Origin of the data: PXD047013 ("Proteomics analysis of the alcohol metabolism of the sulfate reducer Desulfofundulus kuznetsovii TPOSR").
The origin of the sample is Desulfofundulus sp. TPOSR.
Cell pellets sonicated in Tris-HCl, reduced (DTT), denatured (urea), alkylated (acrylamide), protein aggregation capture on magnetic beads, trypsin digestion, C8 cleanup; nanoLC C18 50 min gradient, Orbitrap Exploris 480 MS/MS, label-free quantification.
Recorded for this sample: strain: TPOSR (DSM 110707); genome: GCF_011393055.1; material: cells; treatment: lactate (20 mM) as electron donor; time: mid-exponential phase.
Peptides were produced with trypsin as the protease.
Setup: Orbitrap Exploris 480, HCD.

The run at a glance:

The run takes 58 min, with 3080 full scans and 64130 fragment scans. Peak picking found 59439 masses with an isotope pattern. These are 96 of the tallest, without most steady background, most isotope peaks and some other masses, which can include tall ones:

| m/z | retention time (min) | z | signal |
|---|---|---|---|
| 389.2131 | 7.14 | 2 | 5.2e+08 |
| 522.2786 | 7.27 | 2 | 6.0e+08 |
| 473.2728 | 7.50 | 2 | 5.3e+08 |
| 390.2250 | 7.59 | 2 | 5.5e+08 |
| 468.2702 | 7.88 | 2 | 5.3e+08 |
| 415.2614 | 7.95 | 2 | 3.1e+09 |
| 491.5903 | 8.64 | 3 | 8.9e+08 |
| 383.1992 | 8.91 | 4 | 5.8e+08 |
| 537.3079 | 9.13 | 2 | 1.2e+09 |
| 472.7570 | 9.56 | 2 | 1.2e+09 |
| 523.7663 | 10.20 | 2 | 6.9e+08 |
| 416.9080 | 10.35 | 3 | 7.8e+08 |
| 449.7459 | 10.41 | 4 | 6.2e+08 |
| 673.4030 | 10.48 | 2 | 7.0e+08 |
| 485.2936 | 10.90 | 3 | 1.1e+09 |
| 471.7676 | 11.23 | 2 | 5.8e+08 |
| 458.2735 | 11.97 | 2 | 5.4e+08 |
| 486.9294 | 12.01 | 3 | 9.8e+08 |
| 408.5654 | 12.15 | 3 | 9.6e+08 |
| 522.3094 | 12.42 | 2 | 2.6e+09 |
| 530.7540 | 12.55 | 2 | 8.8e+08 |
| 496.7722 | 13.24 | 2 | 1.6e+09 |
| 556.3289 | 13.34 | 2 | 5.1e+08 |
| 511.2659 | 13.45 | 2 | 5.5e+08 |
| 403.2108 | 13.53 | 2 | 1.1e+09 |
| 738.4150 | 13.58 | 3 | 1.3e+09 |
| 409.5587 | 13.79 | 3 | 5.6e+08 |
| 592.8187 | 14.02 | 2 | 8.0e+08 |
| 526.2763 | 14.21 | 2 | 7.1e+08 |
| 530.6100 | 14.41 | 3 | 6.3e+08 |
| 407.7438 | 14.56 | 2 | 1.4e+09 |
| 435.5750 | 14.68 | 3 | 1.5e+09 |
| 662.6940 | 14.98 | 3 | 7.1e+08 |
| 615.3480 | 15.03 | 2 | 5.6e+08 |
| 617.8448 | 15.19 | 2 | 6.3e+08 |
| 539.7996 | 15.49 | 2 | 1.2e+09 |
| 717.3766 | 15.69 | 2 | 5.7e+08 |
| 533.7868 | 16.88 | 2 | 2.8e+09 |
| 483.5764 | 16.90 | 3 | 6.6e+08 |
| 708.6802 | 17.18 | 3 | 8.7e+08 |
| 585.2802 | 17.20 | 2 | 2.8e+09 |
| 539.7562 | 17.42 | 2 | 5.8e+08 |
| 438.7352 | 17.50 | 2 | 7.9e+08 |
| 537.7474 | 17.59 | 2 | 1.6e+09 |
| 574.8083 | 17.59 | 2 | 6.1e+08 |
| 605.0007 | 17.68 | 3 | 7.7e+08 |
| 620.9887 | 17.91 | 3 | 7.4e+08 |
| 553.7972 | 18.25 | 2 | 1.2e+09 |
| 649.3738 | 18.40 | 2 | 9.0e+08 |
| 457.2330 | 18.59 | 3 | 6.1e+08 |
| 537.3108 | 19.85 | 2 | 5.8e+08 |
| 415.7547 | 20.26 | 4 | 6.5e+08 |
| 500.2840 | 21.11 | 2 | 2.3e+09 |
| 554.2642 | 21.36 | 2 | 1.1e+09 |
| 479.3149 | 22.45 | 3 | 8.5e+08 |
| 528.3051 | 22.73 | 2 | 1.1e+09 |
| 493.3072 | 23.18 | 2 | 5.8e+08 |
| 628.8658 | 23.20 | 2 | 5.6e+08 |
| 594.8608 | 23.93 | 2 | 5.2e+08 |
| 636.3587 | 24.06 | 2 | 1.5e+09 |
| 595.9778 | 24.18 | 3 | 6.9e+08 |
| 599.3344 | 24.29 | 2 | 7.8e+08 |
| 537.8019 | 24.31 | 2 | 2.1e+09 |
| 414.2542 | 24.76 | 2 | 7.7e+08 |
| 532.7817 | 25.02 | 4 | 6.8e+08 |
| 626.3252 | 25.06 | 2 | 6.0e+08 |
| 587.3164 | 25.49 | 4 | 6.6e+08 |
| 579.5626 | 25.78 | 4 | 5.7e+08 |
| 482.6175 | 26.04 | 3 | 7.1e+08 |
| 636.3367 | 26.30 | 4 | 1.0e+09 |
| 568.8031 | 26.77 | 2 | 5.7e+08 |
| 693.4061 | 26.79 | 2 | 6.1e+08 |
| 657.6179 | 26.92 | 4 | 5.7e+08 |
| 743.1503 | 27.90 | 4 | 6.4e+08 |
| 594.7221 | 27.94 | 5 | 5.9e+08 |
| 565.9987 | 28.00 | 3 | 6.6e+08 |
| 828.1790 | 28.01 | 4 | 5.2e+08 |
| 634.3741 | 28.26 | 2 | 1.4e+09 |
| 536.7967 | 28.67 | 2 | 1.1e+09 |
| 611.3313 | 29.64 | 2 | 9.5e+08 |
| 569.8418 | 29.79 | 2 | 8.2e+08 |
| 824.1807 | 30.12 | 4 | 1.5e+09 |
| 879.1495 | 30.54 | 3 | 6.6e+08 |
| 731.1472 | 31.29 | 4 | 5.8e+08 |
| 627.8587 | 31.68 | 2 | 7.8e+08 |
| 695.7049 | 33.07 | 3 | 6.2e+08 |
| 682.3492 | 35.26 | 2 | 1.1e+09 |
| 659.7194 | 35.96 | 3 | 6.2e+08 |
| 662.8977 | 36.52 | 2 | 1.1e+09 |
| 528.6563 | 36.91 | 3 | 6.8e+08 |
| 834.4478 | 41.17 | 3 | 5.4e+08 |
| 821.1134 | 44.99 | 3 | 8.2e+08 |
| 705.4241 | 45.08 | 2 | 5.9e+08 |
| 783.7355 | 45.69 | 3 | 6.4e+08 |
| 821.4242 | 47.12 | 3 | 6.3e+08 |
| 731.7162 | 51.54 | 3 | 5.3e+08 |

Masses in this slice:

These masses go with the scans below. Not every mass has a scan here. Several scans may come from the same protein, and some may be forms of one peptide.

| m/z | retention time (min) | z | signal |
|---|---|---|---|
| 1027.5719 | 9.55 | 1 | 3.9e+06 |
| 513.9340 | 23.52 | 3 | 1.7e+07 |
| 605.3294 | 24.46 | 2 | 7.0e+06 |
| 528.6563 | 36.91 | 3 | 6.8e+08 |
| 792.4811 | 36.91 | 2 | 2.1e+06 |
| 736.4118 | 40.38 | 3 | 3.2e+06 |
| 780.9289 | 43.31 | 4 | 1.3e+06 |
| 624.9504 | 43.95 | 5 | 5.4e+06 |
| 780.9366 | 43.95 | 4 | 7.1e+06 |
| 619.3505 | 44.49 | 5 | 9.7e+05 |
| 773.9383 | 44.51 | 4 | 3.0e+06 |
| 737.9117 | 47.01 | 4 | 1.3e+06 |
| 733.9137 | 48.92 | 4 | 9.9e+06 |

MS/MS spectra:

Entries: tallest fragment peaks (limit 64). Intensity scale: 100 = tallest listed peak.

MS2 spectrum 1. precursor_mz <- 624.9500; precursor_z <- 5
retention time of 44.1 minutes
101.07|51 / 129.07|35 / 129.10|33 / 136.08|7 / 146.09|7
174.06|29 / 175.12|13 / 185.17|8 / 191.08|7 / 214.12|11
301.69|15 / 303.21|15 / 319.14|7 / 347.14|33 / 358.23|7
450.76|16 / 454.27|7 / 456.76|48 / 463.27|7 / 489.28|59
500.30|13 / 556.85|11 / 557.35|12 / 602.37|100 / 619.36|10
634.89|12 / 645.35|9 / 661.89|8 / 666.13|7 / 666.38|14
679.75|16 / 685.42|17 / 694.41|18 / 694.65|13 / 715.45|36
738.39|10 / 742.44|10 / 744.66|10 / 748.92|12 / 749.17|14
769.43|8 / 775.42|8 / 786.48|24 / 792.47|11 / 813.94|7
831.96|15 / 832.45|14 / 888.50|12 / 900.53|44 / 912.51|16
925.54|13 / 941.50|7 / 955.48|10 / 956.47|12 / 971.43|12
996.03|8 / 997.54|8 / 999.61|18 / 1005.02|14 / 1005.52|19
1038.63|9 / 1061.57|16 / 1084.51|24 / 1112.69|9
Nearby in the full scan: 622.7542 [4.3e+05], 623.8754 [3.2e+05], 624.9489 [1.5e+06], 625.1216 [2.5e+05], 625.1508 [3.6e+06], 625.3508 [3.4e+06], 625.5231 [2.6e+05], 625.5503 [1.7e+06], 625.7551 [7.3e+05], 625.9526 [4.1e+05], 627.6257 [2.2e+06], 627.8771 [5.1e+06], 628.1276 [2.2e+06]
Marked peaks: 175.12 is y1; 303.21 is y2; 489.28 is y4; 602.37 is y5; 301.69 is y5^2+; 715.45 is y6; 358.23 is y6^2+; 786.48 is y7; 900.53 is y8; 450.76 is y8^2+; 999.61 is y9; 500.30 is y9^2+; 1112.69 is y10; 556.85 is y10^2+; 634.89 is y12^2+; 685.42 is y13^2+; 792.47 is y15^2+; 679.75 is y19^3+; 925.54 is y26^3+; 129.07 is b2; 347.14 is b3; 971.43 is b9; 1084.51 is b10; 955.48 is b18^2+; 1005.02 is b19^2+; 1061.57 is b20^2+; 996.03 is b19-18^2+; 101.07 is a2; 319.14 is a3; 214.12 is int. VN; 454.27 is int. PVEK; 557.35 is y10^2+ 13C; 1005.52 is b19^2+ 13C
Candidates:
* GAW[+31.9898]LSTHGELPVEKTLTGVLVNAIIGEKR - 0.90

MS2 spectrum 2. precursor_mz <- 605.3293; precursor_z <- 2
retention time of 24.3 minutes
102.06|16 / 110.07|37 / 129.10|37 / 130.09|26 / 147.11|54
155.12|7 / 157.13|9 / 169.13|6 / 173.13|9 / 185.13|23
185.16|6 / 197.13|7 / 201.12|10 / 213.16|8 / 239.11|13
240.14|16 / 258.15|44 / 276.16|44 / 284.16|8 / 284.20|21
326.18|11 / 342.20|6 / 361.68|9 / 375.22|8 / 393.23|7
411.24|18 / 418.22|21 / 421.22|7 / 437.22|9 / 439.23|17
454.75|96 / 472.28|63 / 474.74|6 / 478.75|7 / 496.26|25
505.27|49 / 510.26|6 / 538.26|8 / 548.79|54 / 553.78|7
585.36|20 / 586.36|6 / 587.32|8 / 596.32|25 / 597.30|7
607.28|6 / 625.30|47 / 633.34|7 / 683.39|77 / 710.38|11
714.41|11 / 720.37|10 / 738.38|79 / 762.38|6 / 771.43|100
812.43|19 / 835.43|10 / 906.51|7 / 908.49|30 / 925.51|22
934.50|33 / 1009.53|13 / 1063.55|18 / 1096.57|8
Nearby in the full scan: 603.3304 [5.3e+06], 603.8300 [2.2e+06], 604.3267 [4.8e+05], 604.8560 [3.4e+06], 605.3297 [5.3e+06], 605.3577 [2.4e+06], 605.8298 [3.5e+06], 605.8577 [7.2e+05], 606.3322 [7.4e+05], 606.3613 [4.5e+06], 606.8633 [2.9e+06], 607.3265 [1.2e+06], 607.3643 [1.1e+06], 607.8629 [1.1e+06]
Marked peaks: 147.11 is y1; 276.16 is y2; 375.22 is y3; 472.28 is y4; 585.36 is y5; 714.41 is y6; 771.43 is y7; 908.49 is y8; 454.75 is y8^2+; 1009.53 is y9; 505.27 is y9^2+; 1096.57 is y10; 548.79 is y10^2+; 201.12 is b2; 439.23 is b4; 625.30 is b6; 738.38 is b7; 835.43 is b8; 418.22 is b8^2+; 934.50 is b9; 1063.55 is b10; 129.10 is y1-18; 130.09 is y1-17; 258.15 is y2-18; 496.26 is y9-18^2+; 284.16 is b3-18; 421.22 is b4-18; 607.28 is b6-18; 720.37 is b7-18; 173.13 is a2; 411.24 is a4; 597.30 is a6; 710.38 is a7; 906.51 is a9; 596.32 is precursor-18^2+; 169.13 is int. PV-28; 197.13 is int. PV; 239.11 is int. TH; 437.22 is int. HGEL; 102.06 is imm(E); 110.07 is imm(H)
Candidates:
* LSTHGELPVEK - 0.99

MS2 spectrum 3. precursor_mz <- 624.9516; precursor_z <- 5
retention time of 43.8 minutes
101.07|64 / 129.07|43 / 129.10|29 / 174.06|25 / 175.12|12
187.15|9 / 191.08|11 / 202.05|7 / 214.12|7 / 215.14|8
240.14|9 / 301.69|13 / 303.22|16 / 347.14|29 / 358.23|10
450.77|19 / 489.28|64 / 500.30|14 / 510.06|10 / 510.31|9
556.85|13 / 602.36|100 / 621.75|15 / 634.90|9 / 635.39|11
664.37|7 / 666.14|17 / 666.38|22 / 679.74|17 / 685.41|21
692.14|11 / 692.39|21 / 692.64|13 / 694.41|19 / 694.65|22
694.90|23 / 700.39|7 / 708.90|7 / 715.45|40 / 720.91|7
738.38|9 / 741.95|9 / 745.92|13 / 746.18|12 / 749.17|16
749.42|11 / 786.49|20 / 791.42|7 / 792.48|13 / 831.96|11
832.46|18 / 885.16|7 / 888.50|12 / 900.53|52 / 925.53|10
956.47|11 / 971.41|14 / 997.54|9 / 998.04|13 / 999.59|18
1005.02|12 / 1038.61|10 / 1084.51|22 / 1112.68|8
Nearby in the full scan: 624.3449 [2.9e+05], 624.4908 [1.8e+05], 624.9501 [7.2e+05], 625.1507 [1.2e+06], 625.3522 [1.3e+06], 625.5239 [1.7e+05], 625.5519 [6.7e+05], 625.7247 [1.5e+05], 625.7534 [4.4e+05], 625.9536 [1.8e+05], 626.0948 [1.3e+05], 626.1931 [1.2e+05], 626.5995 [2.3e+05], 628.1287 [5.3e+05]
The same precursor as scan 1 and at about the same time. The peaks in common include that scan's y9^2+, y10, y10^2+, y12^2+, y13^2+, y15^2+, y19^3+ and y26^3+.
Marked peaks: 175.12 is y1; 303.22 is y2; 489.28 is y4; 602.36 is y5; 301.69 is y5^2+; 715.45 is y6; 358.23 is y6^2+; 786.49 is y7; 900.53 is y8; 450.77 is y8^2+; 999.59 is y9; 500.30 is y9^2+; 1112.68 is y10; 556.85 is y10^2+; 634.90 is y12^2+; 685.41 is y13^2+; 741.95 is y14^2+; 792.48 is y15^2+; 679.74 is y19^3+; 925.53 is y26^3+; 129.07 is b2; 347.14 is b3; 1084.51 is b10; 1005.02 is b19^2+; 101.07 is a2; 187.15 is int. TL-28; 214.12 is int. VN; 215.14 is int. TL
Candidates:
* GAW[+31.9898]LSTHGELPVEKTLTGVLVNAIIGEKR - 0.90

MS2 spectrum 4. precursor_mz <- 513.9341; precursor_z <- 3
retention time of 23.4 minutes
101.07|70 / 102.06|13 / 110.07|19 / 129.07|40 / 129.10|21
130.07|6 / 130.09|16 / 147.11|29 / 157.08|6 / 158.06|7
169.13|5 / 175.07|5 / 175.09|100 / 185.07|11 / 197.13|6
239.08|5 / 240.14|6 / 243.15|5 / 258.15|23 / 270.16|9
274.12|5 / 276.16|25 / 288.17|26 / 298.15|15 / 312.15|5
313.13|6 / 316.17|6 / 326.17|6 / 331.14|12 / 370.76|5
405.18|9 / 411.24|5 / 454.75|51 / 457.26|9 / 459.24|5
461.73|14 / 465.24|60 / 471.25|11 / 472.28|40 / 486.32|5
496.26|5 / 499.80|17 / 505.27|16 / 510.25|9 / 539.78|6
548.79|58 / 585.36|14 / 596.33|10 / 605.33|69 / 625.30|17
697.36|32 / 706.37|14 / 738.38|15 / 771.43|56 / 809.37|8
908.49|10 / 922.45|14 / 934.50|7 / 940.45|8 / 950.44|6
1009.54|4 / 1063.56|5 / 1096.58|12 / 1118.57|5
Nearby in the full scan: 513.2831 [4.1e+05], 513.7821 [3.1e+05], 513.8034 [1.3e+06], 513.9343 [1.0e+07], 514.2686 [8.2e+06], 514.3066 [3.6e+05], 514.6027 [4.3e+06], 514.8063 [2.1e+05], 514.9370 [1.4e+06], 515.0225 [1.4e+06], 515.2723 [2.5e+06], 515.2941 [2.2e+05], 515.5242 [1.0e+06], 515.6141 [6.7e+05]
Relative to scan 2, this peptide measures about 330.14 Da heavier. Shared peaks include that scan's y5, y7, y8, y8^2+, y9, y9^2+, y10 and y10^2+.
Marked peaks: 147.11 is y1; 276.16 is y2; 472.28 is y4; 585.36 is y5; 771.43 is y7; 908.49 is y8; 454.75 is y8^2+; 1009.54 is y9; 505.27 is y9^2+; 1096.58 is y10; 548.79 is y10^2+; 605.33 is y11^2+; 706.37 is y12^2+; 471.25 is y12^3+; 129.07 is b2; 331.14 is b3; 129.10 is y1-18; 130.09 is y1-17; 258.15 is y2-18; 130.07 is y2-17^2+; 496.26 is y9-18^2+; 539.78 is y10-18^2+; 596.33 is y11-18^2+; 697.36 is y12-18^2+; 313.13 is b3-18; 101.07 is a2; 169.13 is int. PV-28; 197.13 is int. PV; 274.12 is int. AW[+15.9949]; 288.17 is int. W[+15.9949]L-28; 316.17 is int. W[+15.9949]L; 326.17 is int. PVE; 102.06 is imm(E); 110.07 is imm(H)
Candidates:
* GAW[+15.9949]LSTHGELPVEK - 0.90

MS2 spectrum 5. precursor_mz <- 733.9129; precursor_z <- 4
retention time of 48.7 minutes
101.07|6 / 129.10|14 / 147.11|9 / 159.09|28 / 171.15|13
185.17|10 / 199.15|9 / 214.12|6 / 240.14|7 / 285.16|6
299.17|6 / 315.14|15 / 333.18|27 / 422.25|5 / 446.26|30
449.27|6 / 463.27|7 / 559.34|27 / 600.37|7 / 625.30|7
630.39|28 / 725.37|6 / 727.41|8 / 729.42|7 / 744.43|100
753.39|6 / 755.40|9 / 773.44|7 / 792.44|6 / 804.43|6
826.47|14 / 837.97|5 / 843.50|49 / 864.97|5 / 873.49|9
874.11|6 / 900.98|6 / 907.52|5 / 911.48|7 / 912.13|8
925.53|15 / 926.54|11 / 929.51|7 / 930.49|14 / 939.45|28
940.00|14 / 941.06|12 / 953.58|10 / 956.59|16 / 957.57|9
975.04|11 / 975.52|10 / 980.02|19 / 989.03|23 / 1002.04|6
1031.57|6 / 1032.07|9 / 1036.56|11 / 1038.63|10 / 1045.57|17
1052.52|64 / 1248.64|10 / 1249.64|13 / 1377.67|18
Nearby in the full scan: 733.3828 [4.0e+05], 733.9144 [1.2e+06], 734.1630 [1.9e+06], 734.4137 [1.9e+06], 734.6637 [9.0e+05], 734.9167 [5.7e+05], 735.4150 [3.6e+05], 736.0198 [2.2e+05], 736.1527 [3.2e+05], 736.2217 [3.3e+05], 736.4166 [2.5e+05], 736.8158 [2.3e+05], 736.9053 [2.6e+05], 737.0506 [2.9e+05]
Marked peaks: 147.11 is y1; 333.18 is y3; 446.26 is y4; 559.34 is y5; 630.39 is y6; 744.43 is y7; 843.50 is y8; 422.25 is y8^2+; 956.59 is y9; 941.06 is y18^2+; 873.49 is y25^3+; 315.14 is b3; 1052.52 is b10; 1248.64 is b12; 1377.67 is b13; 753.39 is b14^2+; 989.03 is b19^2+; 1045.57 is b20^2+; 929.51 is b27^3+; 129.10 is y1-18; 727.41 is y7-17; 826.47 is y8-17; 1038.63 is y10-17; 930.49 is b18-18^2+; 980.02 is b19-18^2+; 1036.56 is b20-18^2+; 101.07 is a2; 729.42 is precursor-18^4+; 214.12 is int. VN; 285.16 is int. VNA; 299.17 is int. NAI; 159.09 is imm(W); 1249.64 is b12 13C
Candidates:
* GAWLSTHGELPVEKTLTGVLVNAIIGEK - 0.90

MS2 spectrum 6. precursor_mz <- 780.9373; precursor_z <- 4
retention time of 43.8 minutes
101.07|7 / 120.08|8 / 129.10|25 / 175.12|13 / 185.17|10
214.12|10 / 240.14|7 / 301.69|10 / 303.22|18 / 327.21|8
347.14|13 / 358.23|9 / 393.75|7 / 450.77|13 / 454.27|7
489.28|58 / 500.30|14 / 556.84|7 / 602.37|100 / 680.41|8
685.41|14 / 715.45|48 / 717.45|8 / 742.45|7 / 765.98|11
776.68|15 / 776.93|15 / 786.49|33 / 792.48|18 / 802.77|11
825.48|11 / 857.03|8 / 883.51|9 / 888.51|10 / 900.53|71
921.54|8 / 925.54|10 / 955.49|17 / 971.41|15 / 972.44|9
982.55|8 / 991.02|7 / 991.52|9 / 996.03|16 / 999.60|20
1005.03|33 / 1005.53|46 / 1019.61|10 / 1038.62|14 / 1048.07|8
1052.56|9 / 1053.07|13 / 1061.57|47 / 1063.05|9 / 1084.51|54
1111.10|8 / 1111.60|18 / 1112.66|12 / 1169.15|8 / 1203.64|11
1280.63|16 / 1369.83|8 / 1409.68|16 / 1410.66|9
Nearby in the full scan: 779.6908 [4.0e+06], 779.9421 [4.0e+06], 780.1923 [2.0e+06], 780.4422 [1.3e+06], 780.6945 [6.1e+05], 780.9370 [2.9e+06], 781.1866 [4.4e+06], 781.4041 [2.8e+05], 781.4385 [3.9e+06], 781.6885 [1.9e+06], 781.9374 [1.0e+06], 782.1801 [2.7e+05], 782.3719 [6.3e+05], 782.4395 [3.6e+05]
Same neutral mass as scan 3, in a different charge state and at about the same time. Recurring here: that scan's y8^2+, y9, y9^2+, y10, y10^2+, y13^2+, y15^2+ and y26^3+.
Marked peaks: 175.12 is y1; 303.22 is y2; 489.28 is y4; 602.37 is y5; 301.69 is y5^2+; 715.45 is y6; 358.23 is y6^2+; 786.49 is y7; 393.75 is y7^2+; 900.53 is y8; 450.77 is y8^2+; 999.60 is y9; 500.30 is y9^2+; 1112.66 is y10; 556.84 is y10^2+; 1369.83 is y13; 685.41 is y13^2+; 792.48 is y15^2+; 717.45 is y20^3+; 925.54 is y26^3+; 347.14 is b3; 971.41 is b9; 1084.51 is b10; 1280.63 is b12; 1409.68 is b13; 955.49 is b18^2+; 1005.03 is b19^2+; 1061.57 is b20^2+; 1111.10 is b21^2+; 1203.64 is b23^2+; 802.77 is b23^3+; 883.51 is y8-17; 996.03 is b19-18^2+; 1052.56 is b20-18^2+; 1053.07 is b20-17^2+; 101.07 is a2; 776.68 is precursor-17^4+; 214.12 is int. VN; 327.21 is int. LVN; 454.27 is int. PVEK; 776.93 is precursor-17^4+ 13C; 1005.53 is b19^2+ 13C; 1111.60 is b21^2+ 13C
Candidates:
* GAW[+31.9898]LSTHGELPVEKTLTGVLVNAIIGEKR - 0.85

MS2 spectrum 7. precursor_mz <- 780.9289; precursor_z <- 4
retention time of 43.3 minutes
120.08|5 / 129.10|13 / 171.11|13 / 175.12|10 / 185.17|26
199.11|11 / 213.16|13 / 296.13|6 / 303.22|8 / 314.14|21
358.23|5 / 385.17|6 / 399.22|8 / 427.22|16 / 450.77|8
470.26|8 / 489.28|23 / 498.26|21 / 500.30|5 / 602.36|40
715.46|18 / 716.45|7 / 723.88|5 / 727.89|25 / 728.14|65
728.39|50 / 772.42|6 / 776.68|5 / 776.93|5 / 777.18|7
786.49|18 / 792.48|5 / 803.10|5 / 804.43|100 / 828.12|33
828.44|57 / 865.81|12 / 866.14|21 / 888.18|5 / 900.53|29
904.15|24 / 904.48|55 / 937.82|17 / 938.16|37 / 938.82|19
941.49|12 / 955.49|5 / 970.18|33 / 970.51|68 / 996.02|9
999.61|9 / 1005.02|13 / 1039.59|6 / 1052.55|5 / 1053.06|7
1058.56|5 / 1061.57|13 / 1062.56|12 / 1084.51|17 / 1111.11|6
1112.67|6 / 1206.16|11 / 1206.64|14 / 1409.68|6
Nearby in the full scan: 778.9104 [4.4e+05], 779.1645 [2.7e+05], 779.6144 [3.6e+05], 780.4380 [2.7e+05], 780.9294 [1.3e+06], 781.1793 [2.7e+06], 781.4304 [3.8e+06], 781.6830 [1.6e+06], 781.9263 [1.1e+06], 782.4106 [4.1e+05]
Marked peaks: 175.12 is y1; 303.22 is y2; 489.28 is y4; 602.36 is y5; 715.46 is y6; 358.23 is y6^2+; 786.49 is y7; 900.53 is y8; 450.77 is y8^2+; 999.61 is y9; 500.30 is y9^2+; 1112.67 is y10; 792.48 is y15^2+; 1084.51 is b10; 1409.68 is b13; 955.49 is b18^2+; 1005.02 is b19^2+; 1061.57 is b20^2+; 1111.11 is b21^2+; 996.02 is b19-18^2+; 1052.55 is b20-18^2+; 1053.06 is b20-17^2+; 776.68 is precursor-17^4+; 776.93 is precursor-17^4+ 13C; 777.18 is precursor-17^4+ 13C2
Candidates:
* GAW[+31.9898]LSTHGELPVEKTLTGVLVNAIIGEKR - 0.35

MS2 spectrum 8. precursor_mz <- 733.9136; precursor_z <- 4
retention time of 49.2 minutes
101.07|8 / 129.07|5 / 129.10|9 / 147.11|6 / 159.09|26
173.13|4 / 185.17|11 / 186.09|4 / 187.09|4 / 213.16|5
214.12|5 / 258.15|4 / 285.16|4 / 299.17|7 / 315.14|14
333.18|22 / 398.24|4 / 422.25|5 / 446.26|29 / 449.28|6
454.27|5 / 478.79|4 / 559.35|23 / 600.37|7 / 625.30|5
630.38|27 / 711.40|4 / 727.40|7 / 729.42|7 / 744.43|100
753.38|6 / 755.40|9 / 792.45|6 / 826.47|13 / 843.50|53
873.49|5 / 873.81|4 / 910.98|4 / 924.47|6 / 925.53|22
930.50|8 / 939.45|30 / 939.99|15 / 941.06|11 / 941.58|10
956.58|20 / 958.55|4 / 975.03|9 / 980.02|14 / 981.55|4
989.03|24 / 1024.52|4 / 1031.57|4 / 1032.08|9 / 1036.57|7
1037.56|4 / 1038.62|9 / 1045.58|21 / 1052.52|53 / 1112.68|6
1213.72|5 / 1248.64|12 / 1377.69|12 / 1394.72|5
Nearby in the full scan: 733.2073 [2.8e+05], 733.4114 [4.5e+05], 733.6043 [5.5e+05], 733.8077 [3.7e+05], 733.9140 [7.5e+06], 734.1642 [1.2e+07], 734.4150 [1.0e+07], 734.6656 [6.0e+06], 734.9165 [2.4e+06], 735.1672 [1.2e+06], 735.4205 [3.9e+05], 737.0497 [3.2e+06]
The same precursor as scan 5. Shared peaks include scan 5's y5, y6, y7, y8, y8^2+, y9, y18^2+ and y25^3+.
Marked peaks: 147.11 is y1; 333.18 is y3; 446.26 is y4; 559.35 is y5; 630.38 is y6; 744.43 is y7; 843.50 is y8; 422.25 is y8^2+; 956.58 is y9; 478.79 is y9^2+; 1112.68 is y11; 1213.72 is y12; 941.06 is y18^2+; 873.49 is y25^3+; 129.07 is b2; 315.14 is b3; 753.38 is b7; 1052.52 is b10; 1248.64 is b12; 1377.69 is b13; 910.98 is b17^2+; 989.03 is b19^2+; 1045.58 is b20^2+; 129.10 is y1-18; 258.15 is y2-18; 727.40 is y7-17; 826.47 is y8-17; 1038.62 is y10-17; 930.50 is b18-18^2+; 980.02 is b19-18^2+; 1036.57 is b20-18^2+; 101.07 is a2; 1024.52 is a10; 729.42 is precursor-18^4+; 185.17 is int. VL-28; 186.09 is int. NA; 213.16 is int. VL; 214.12 is int. VN; 285.16 is int. VNA; 299.17 is int. NAI; 398.24 is int. LVNA; 159.09 is imm(W)
Candidates:
* GAWLSTHGELPVEKTLTGVLVNAIIGEK - 0.99

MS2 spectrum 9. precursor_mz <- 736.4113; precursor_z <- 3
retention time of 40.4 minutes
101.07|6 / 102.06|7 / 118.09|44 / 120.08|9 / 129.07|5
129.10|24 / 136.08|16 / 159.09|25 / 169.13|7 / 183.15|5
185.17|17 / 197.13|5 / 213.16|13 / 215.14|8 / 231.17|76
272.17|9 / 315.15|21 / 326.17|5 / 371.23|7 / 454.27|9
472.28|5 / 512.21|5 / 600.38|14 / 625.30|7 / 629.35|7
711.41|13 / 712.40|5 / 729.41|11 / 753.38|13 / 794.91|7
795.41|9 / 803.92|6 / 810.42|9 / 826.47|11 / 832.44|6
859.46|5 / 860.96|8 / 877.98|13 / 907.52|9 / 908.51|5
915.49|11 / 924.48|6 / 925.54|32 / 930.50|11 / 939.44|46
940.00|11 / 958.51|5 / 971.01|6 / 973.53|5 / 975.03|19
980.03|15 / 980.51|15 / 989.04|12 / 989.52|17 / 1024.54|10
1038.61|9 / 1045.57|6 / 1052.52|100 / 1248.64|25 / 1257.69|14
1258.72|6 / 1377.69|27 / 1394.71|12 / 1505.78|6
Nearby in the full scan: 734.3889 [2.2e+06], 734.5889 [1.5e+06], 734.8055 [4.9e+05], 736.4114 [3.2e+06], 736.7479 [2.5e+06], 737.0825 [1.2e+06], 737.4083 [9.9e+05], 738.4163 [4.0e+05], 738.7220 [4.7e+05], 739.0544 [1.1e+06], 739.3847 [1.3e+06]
Compared with scan 5, this peptide measures about 725.41 Da lighter. The peaks in common include that scan's b3, b10, b12, b13, b19^2+ and b20^2+. Shifted by that mass: that scan's y8 to 118.09 (y1 here).
Marked peaks: 118.09 is y1; 231.17 is y2; 129.07 is b2; 315.15 is b3; 753.38 is b7; 939.44 is b9; 1052.52 is b10; 1248.64 is b12; 1377.69 is b13; 1505.78 is b14; 803.92 is b15^2+; 989.04 is b19^2+; 1045.57 is b20^2+; 213.16 is y2-18; 794.91 is b15-18^2+; 795.41 is b15-17^2+; 980.03 is b19-18^2+; 980.51 is b19-17^2+; 101.07 is a2; 169.13 is int. PV-28; 197.13 is int. PV; 215.14 is int. TL; 326.17 is int. PVE; 371.23 is int. LTGV; 454.27 is int. PVEK; 102.06 is imm(E); 159.09 is imm(W)
Candidates:
* GAWLSTHGELPVEKTLTGVLV - 0.99

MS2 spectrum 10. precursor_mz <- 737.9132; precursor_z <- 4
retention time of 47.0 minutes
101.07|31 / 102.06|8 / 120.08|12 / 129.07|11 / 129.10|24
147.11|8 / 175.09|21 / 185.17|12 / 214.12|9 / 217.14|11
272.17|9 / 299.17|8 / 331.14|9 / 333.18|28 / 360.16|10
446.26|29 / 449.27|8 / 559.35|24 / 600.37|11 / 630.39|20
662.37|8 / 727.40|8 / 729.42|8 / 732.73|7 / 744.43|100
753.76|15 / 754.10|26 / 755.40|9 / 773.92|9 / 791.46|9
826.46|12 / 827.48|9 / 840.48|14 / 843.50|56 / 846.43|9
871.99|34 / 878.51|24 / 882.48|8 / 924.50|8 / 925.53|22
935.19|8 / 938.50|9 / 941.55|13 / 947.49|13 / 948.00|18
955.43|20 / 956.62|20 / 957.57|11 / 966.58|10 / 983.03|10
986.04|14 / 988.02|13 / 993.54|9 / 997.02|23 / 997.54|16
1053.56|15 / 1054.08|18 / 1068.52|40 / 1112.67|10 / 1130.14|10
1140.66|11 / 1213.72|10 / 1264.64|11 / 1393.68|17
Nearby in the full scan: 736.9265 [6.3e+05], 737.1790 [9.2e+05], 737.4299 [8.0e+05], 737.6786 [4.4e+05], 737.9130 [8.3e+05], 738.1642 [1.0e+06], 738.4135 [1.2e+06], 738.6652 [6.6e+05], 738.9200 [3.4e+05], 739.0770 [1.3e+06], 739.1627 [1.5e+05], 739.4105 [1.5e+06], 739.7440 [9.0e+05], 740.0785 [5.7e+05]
Compared with scan 8, the neutral mass is about 16.00 Da heavier. Recurring here: scan 8's y3, y4, y5, y6, y7, y8, y11 and y12. Shifted by that mass, divided by the ion's charge: that scan's b3 to 331.14, b10 to 1068.52, b12 to 1264.64, b13 to 1393.68, b19^2+ to 997.02.
Marked peaks: 147.11 is y1; 333.18 is y3; 446.26 is y4; 559.35 is y5; 630.39 is y6; 744.43 is y7; 843.50 is y8; 1112.67 is y11; 1213.72 is y12; 129.07 is b2; 331.14 is b3; 955.43 is b9; 1068.52 is b10; 1264.64 is b12; 1393.68 is b13; 947.49 is b18^2+; 997.02 is b19^2+; 1053.56 is b20^2+; 129.10 is y1-18; 727.40 is y7-17; 988.02 is b19-18^2+; 101.07 is a2; 214.12 is int. VN; 299.17 is int. NAI; 102.06 is imm(E); 948.00 is b18^2+ 13C
Candidates:
* GAW[+15.9949]LSTHGELPVEKTLTGVLVNAIIGEK - 0.75

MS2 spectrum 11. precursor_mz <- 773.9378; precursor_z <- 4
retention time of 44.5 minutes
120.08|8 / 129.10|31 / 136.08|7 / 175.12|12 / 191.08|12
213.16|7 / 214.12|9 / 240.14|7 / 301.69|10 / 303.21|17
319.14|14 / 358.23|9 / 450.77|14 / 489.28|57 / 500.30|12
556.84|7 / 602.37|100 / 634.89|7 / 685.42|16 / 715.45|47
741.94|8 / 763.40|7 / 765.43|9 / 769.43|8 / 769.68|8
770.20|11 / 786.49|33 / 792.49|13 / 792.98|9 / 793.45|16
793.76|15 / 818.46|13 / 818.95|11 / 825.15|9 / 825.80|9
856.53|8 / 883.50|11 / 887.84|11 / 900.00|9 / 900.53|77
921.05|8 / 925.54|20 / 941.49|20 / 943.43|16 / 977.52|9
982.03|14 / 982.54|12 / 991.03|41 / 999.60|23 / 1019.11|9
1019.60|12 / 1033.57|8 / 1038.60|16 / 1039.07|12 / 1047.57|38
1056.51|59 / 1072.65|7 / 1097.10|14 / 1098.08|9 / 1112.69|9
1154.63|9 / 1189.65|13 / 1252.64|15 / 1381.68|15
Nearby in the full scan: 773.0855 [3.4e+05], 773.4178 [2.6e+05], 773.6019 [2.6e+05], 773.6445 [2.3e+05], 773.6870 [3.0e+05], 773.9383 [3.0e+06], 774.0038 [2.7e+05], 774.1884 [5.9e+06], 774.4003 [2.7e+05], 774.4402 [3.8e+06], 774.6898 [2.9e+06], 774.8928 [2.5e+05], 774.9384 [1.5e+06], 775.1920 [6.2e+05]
Relative to scan 1, this peptide measures about 27.99 Da lighter. Recurring here: that scan's y9, y9^2+, y10, y10^2+, y12^2+, y13^2+, y15^2+ and y26^3+. Shifted by that mass, divided by the ion's charge: scan 1's b3 to 319.14, b9 to 943.43, b10 to 1056.51, b18^2+ to 941.49, b19^2+ to 991.03.
Marked peaks: 175.12 is y1; 303.21 is y2; 489.28 is y4; 602.37 is y5; 301.69 is y5^2+; 715.45 is y6; 358.23 is y6^2+; 786.49 is y7; 900.53 is y8; 450.77 is y8^2+; 999.60 is y9; 500.30 is y9^2+; 1112.69 is y10; 556.84 is y10^2+; 634.89 is y12^2+; 685.42 is y13^2+; 792.49 is y15^2+; 856.53 is y16^2+; 921.05 is y17^2+; 1019.11 is y19^2+; 825.15 is y23^3+; 887.84 is y25^3+; 925.54 is y26^3+; 319.14 is b3; 943.43 is b9; 1056.51 is b10; 1252.64 is b12; 1381.68 is b13; 941.49 is b18^2+; 991.03 is b19^2+; 1047.57 is b20^2+; 1097.10 is b21^2+; 1189.65 is b23^2+; 883.50 is y8-17; 982.03 is b19-18^2+; 769.43 is precursor-18^4+; 769.68 is precursor-17^4+; 213.16 is int. VL; 214.12 is int. VN; 1019.60 is y19^2+ 13C
Candidates:
* GAW[+3.9949]LSTHGELPVEKTLTGVLVNAIIGEKR - 0.85

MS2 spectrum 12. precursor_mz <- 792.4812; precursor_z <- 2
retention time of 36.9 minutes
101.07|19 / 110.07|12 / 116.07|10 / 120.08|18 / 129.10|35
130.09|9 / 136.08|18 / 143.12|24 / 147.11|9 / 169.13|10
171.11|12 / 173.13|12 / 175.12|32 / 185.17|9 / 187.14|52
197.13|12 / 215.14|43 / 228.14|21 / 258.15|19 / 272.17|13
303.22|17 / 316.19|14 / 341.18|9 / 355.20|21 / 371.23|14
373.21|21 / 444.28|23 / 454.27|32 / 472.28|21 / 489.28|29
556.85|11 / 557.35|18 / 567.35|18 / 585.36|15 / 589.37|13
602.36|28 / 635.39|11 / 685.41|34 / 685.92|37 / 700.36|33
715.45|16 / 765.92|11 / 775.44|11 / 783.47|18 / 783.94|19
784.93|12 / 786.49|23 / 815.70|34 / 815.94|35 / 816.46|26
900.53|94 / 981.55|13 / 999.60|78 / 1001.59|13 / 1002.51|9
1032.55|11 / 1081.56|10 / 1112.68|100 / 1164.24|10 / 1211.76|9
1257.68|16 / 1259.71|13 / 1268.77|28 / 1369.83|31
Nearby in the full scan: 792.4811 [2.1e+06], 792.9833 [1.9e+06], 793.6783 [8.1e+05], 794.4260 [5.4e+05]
Relative to scan 11, the neutral mass is about 1508.77 Da lighter. The peaks in common include scan 11's y5, y6, y7, y8, y9, y10, y10^2+ and y13^2+.
Marked peaks: 175.12 is y1; 303.22 is y2; 489.28 is y4; 602.36 is y5; 715.45 is y6; 786.49 is y7; 900.53 is y8; 999.60 is y9; 1112.68 is y10; 556.85 is y10^2+; 1211.76 is y11; 1268.77 is y12; 1369.83 is y13; 685.41 is y13^2+; 215.14 is b2; 316.19 is b3; 373.21 is b4; 472.28 is b5; 585.36 is b6; 197.13 is b2-18; 355.20 is b4-18; 454.27 is b5-18; 567.35 is b6-18; 187.14 is a2; 444.28 is a5; 143.12 is int. IG-28; 171.11 is int. IG; 258.15 is int. EK; 371.23 is int. LTGV; 685.92 is y13^2+ 13C
Candidates:
* TLTGVLVNAIIGEKR - 0.99

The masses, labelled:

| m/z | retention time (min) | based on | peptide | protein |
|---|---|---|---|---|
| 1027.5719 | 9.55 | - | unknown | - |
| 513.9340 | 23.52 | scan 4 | GAW[+15.9949]LSTHGELPVEK | sulfate adenylyltransferase (A0A1M6L4S9) |
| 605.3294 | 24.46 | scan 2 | LSTHGELPVEK | sulfate adenylyltransferase (A0A1M6L4S9) |
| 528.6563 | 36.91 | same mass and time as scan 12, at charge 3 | TLTGVLVNAIIGEKR | sulfate adenylyltransferase (A0A1M6L4S9) |
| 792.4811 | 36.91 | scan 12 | TLTGVLVNAIIGEKR | sulfate adenylyltransferase (A0A1M6L4S9) |
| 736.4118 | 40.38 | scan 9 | GAWLSTHGELPVEKTLTGVLV | sulfate adenylyltransferase (A0A1M6L4S9) |
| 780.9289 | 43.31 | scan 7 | GAW[+31.9898]LSTHGELPVEKTLTGVLVNAIIGEKR (only a guess) | sulfate adenylyltransferase (A0A1M6L4S9), if the peptide is right |
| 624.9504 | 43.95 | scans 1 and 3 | GAW[+31.9898]LSTHGELPVEKTLTGVLVNAIIGEKR | sulfate adenylyltransferase (A0A1M6L4S9) |
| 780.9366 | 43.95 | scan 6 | GAW[+31.9898]LSTHGELPVEKTLTGVLVNAIIGEKR | sulfate adenylyltransferase (A0A1M6L4S9) |
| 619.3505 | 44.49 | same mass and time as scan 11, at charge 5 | GAW[+3.9949]LSTHGELPVEKTLTGVLVNAIIGEKR | sulfate adenylyltransferase (A0A1M6L4S9) |
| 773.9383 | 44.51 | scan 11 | GAW[+3.9949]LSTHGELPVEKTLTGVLVNAIIGEKR | sulfate adenylyltransferase (A0A1M6L4S9) |
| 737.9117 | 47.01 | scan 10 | GAW[+15.9949]LSTHGELPVEKTLTGVLVNAIIGEK (uncertain) | sulfate adenylyltransferase (A0A1M6L4S9), if the peptide is right |
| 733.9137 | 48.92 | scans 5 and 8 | GAWLSTHGELPVEKTLTGVLVNAIIGEK | sulfate adenylyltransferase (A0A1M6L4S9) |

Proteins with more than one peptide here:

- Scans 1, 2, 3, 4, 5, 6, 8, 9, 11 and 12: 6 peptides of sulfate adenylyltransferase (SAMN02745219_03055, A0A1M6L4S9, Desulfofundulus thermosubterraneus). These scans cover residues 208-236 of its 420 residues. Scans 7 and 10 may belong here too.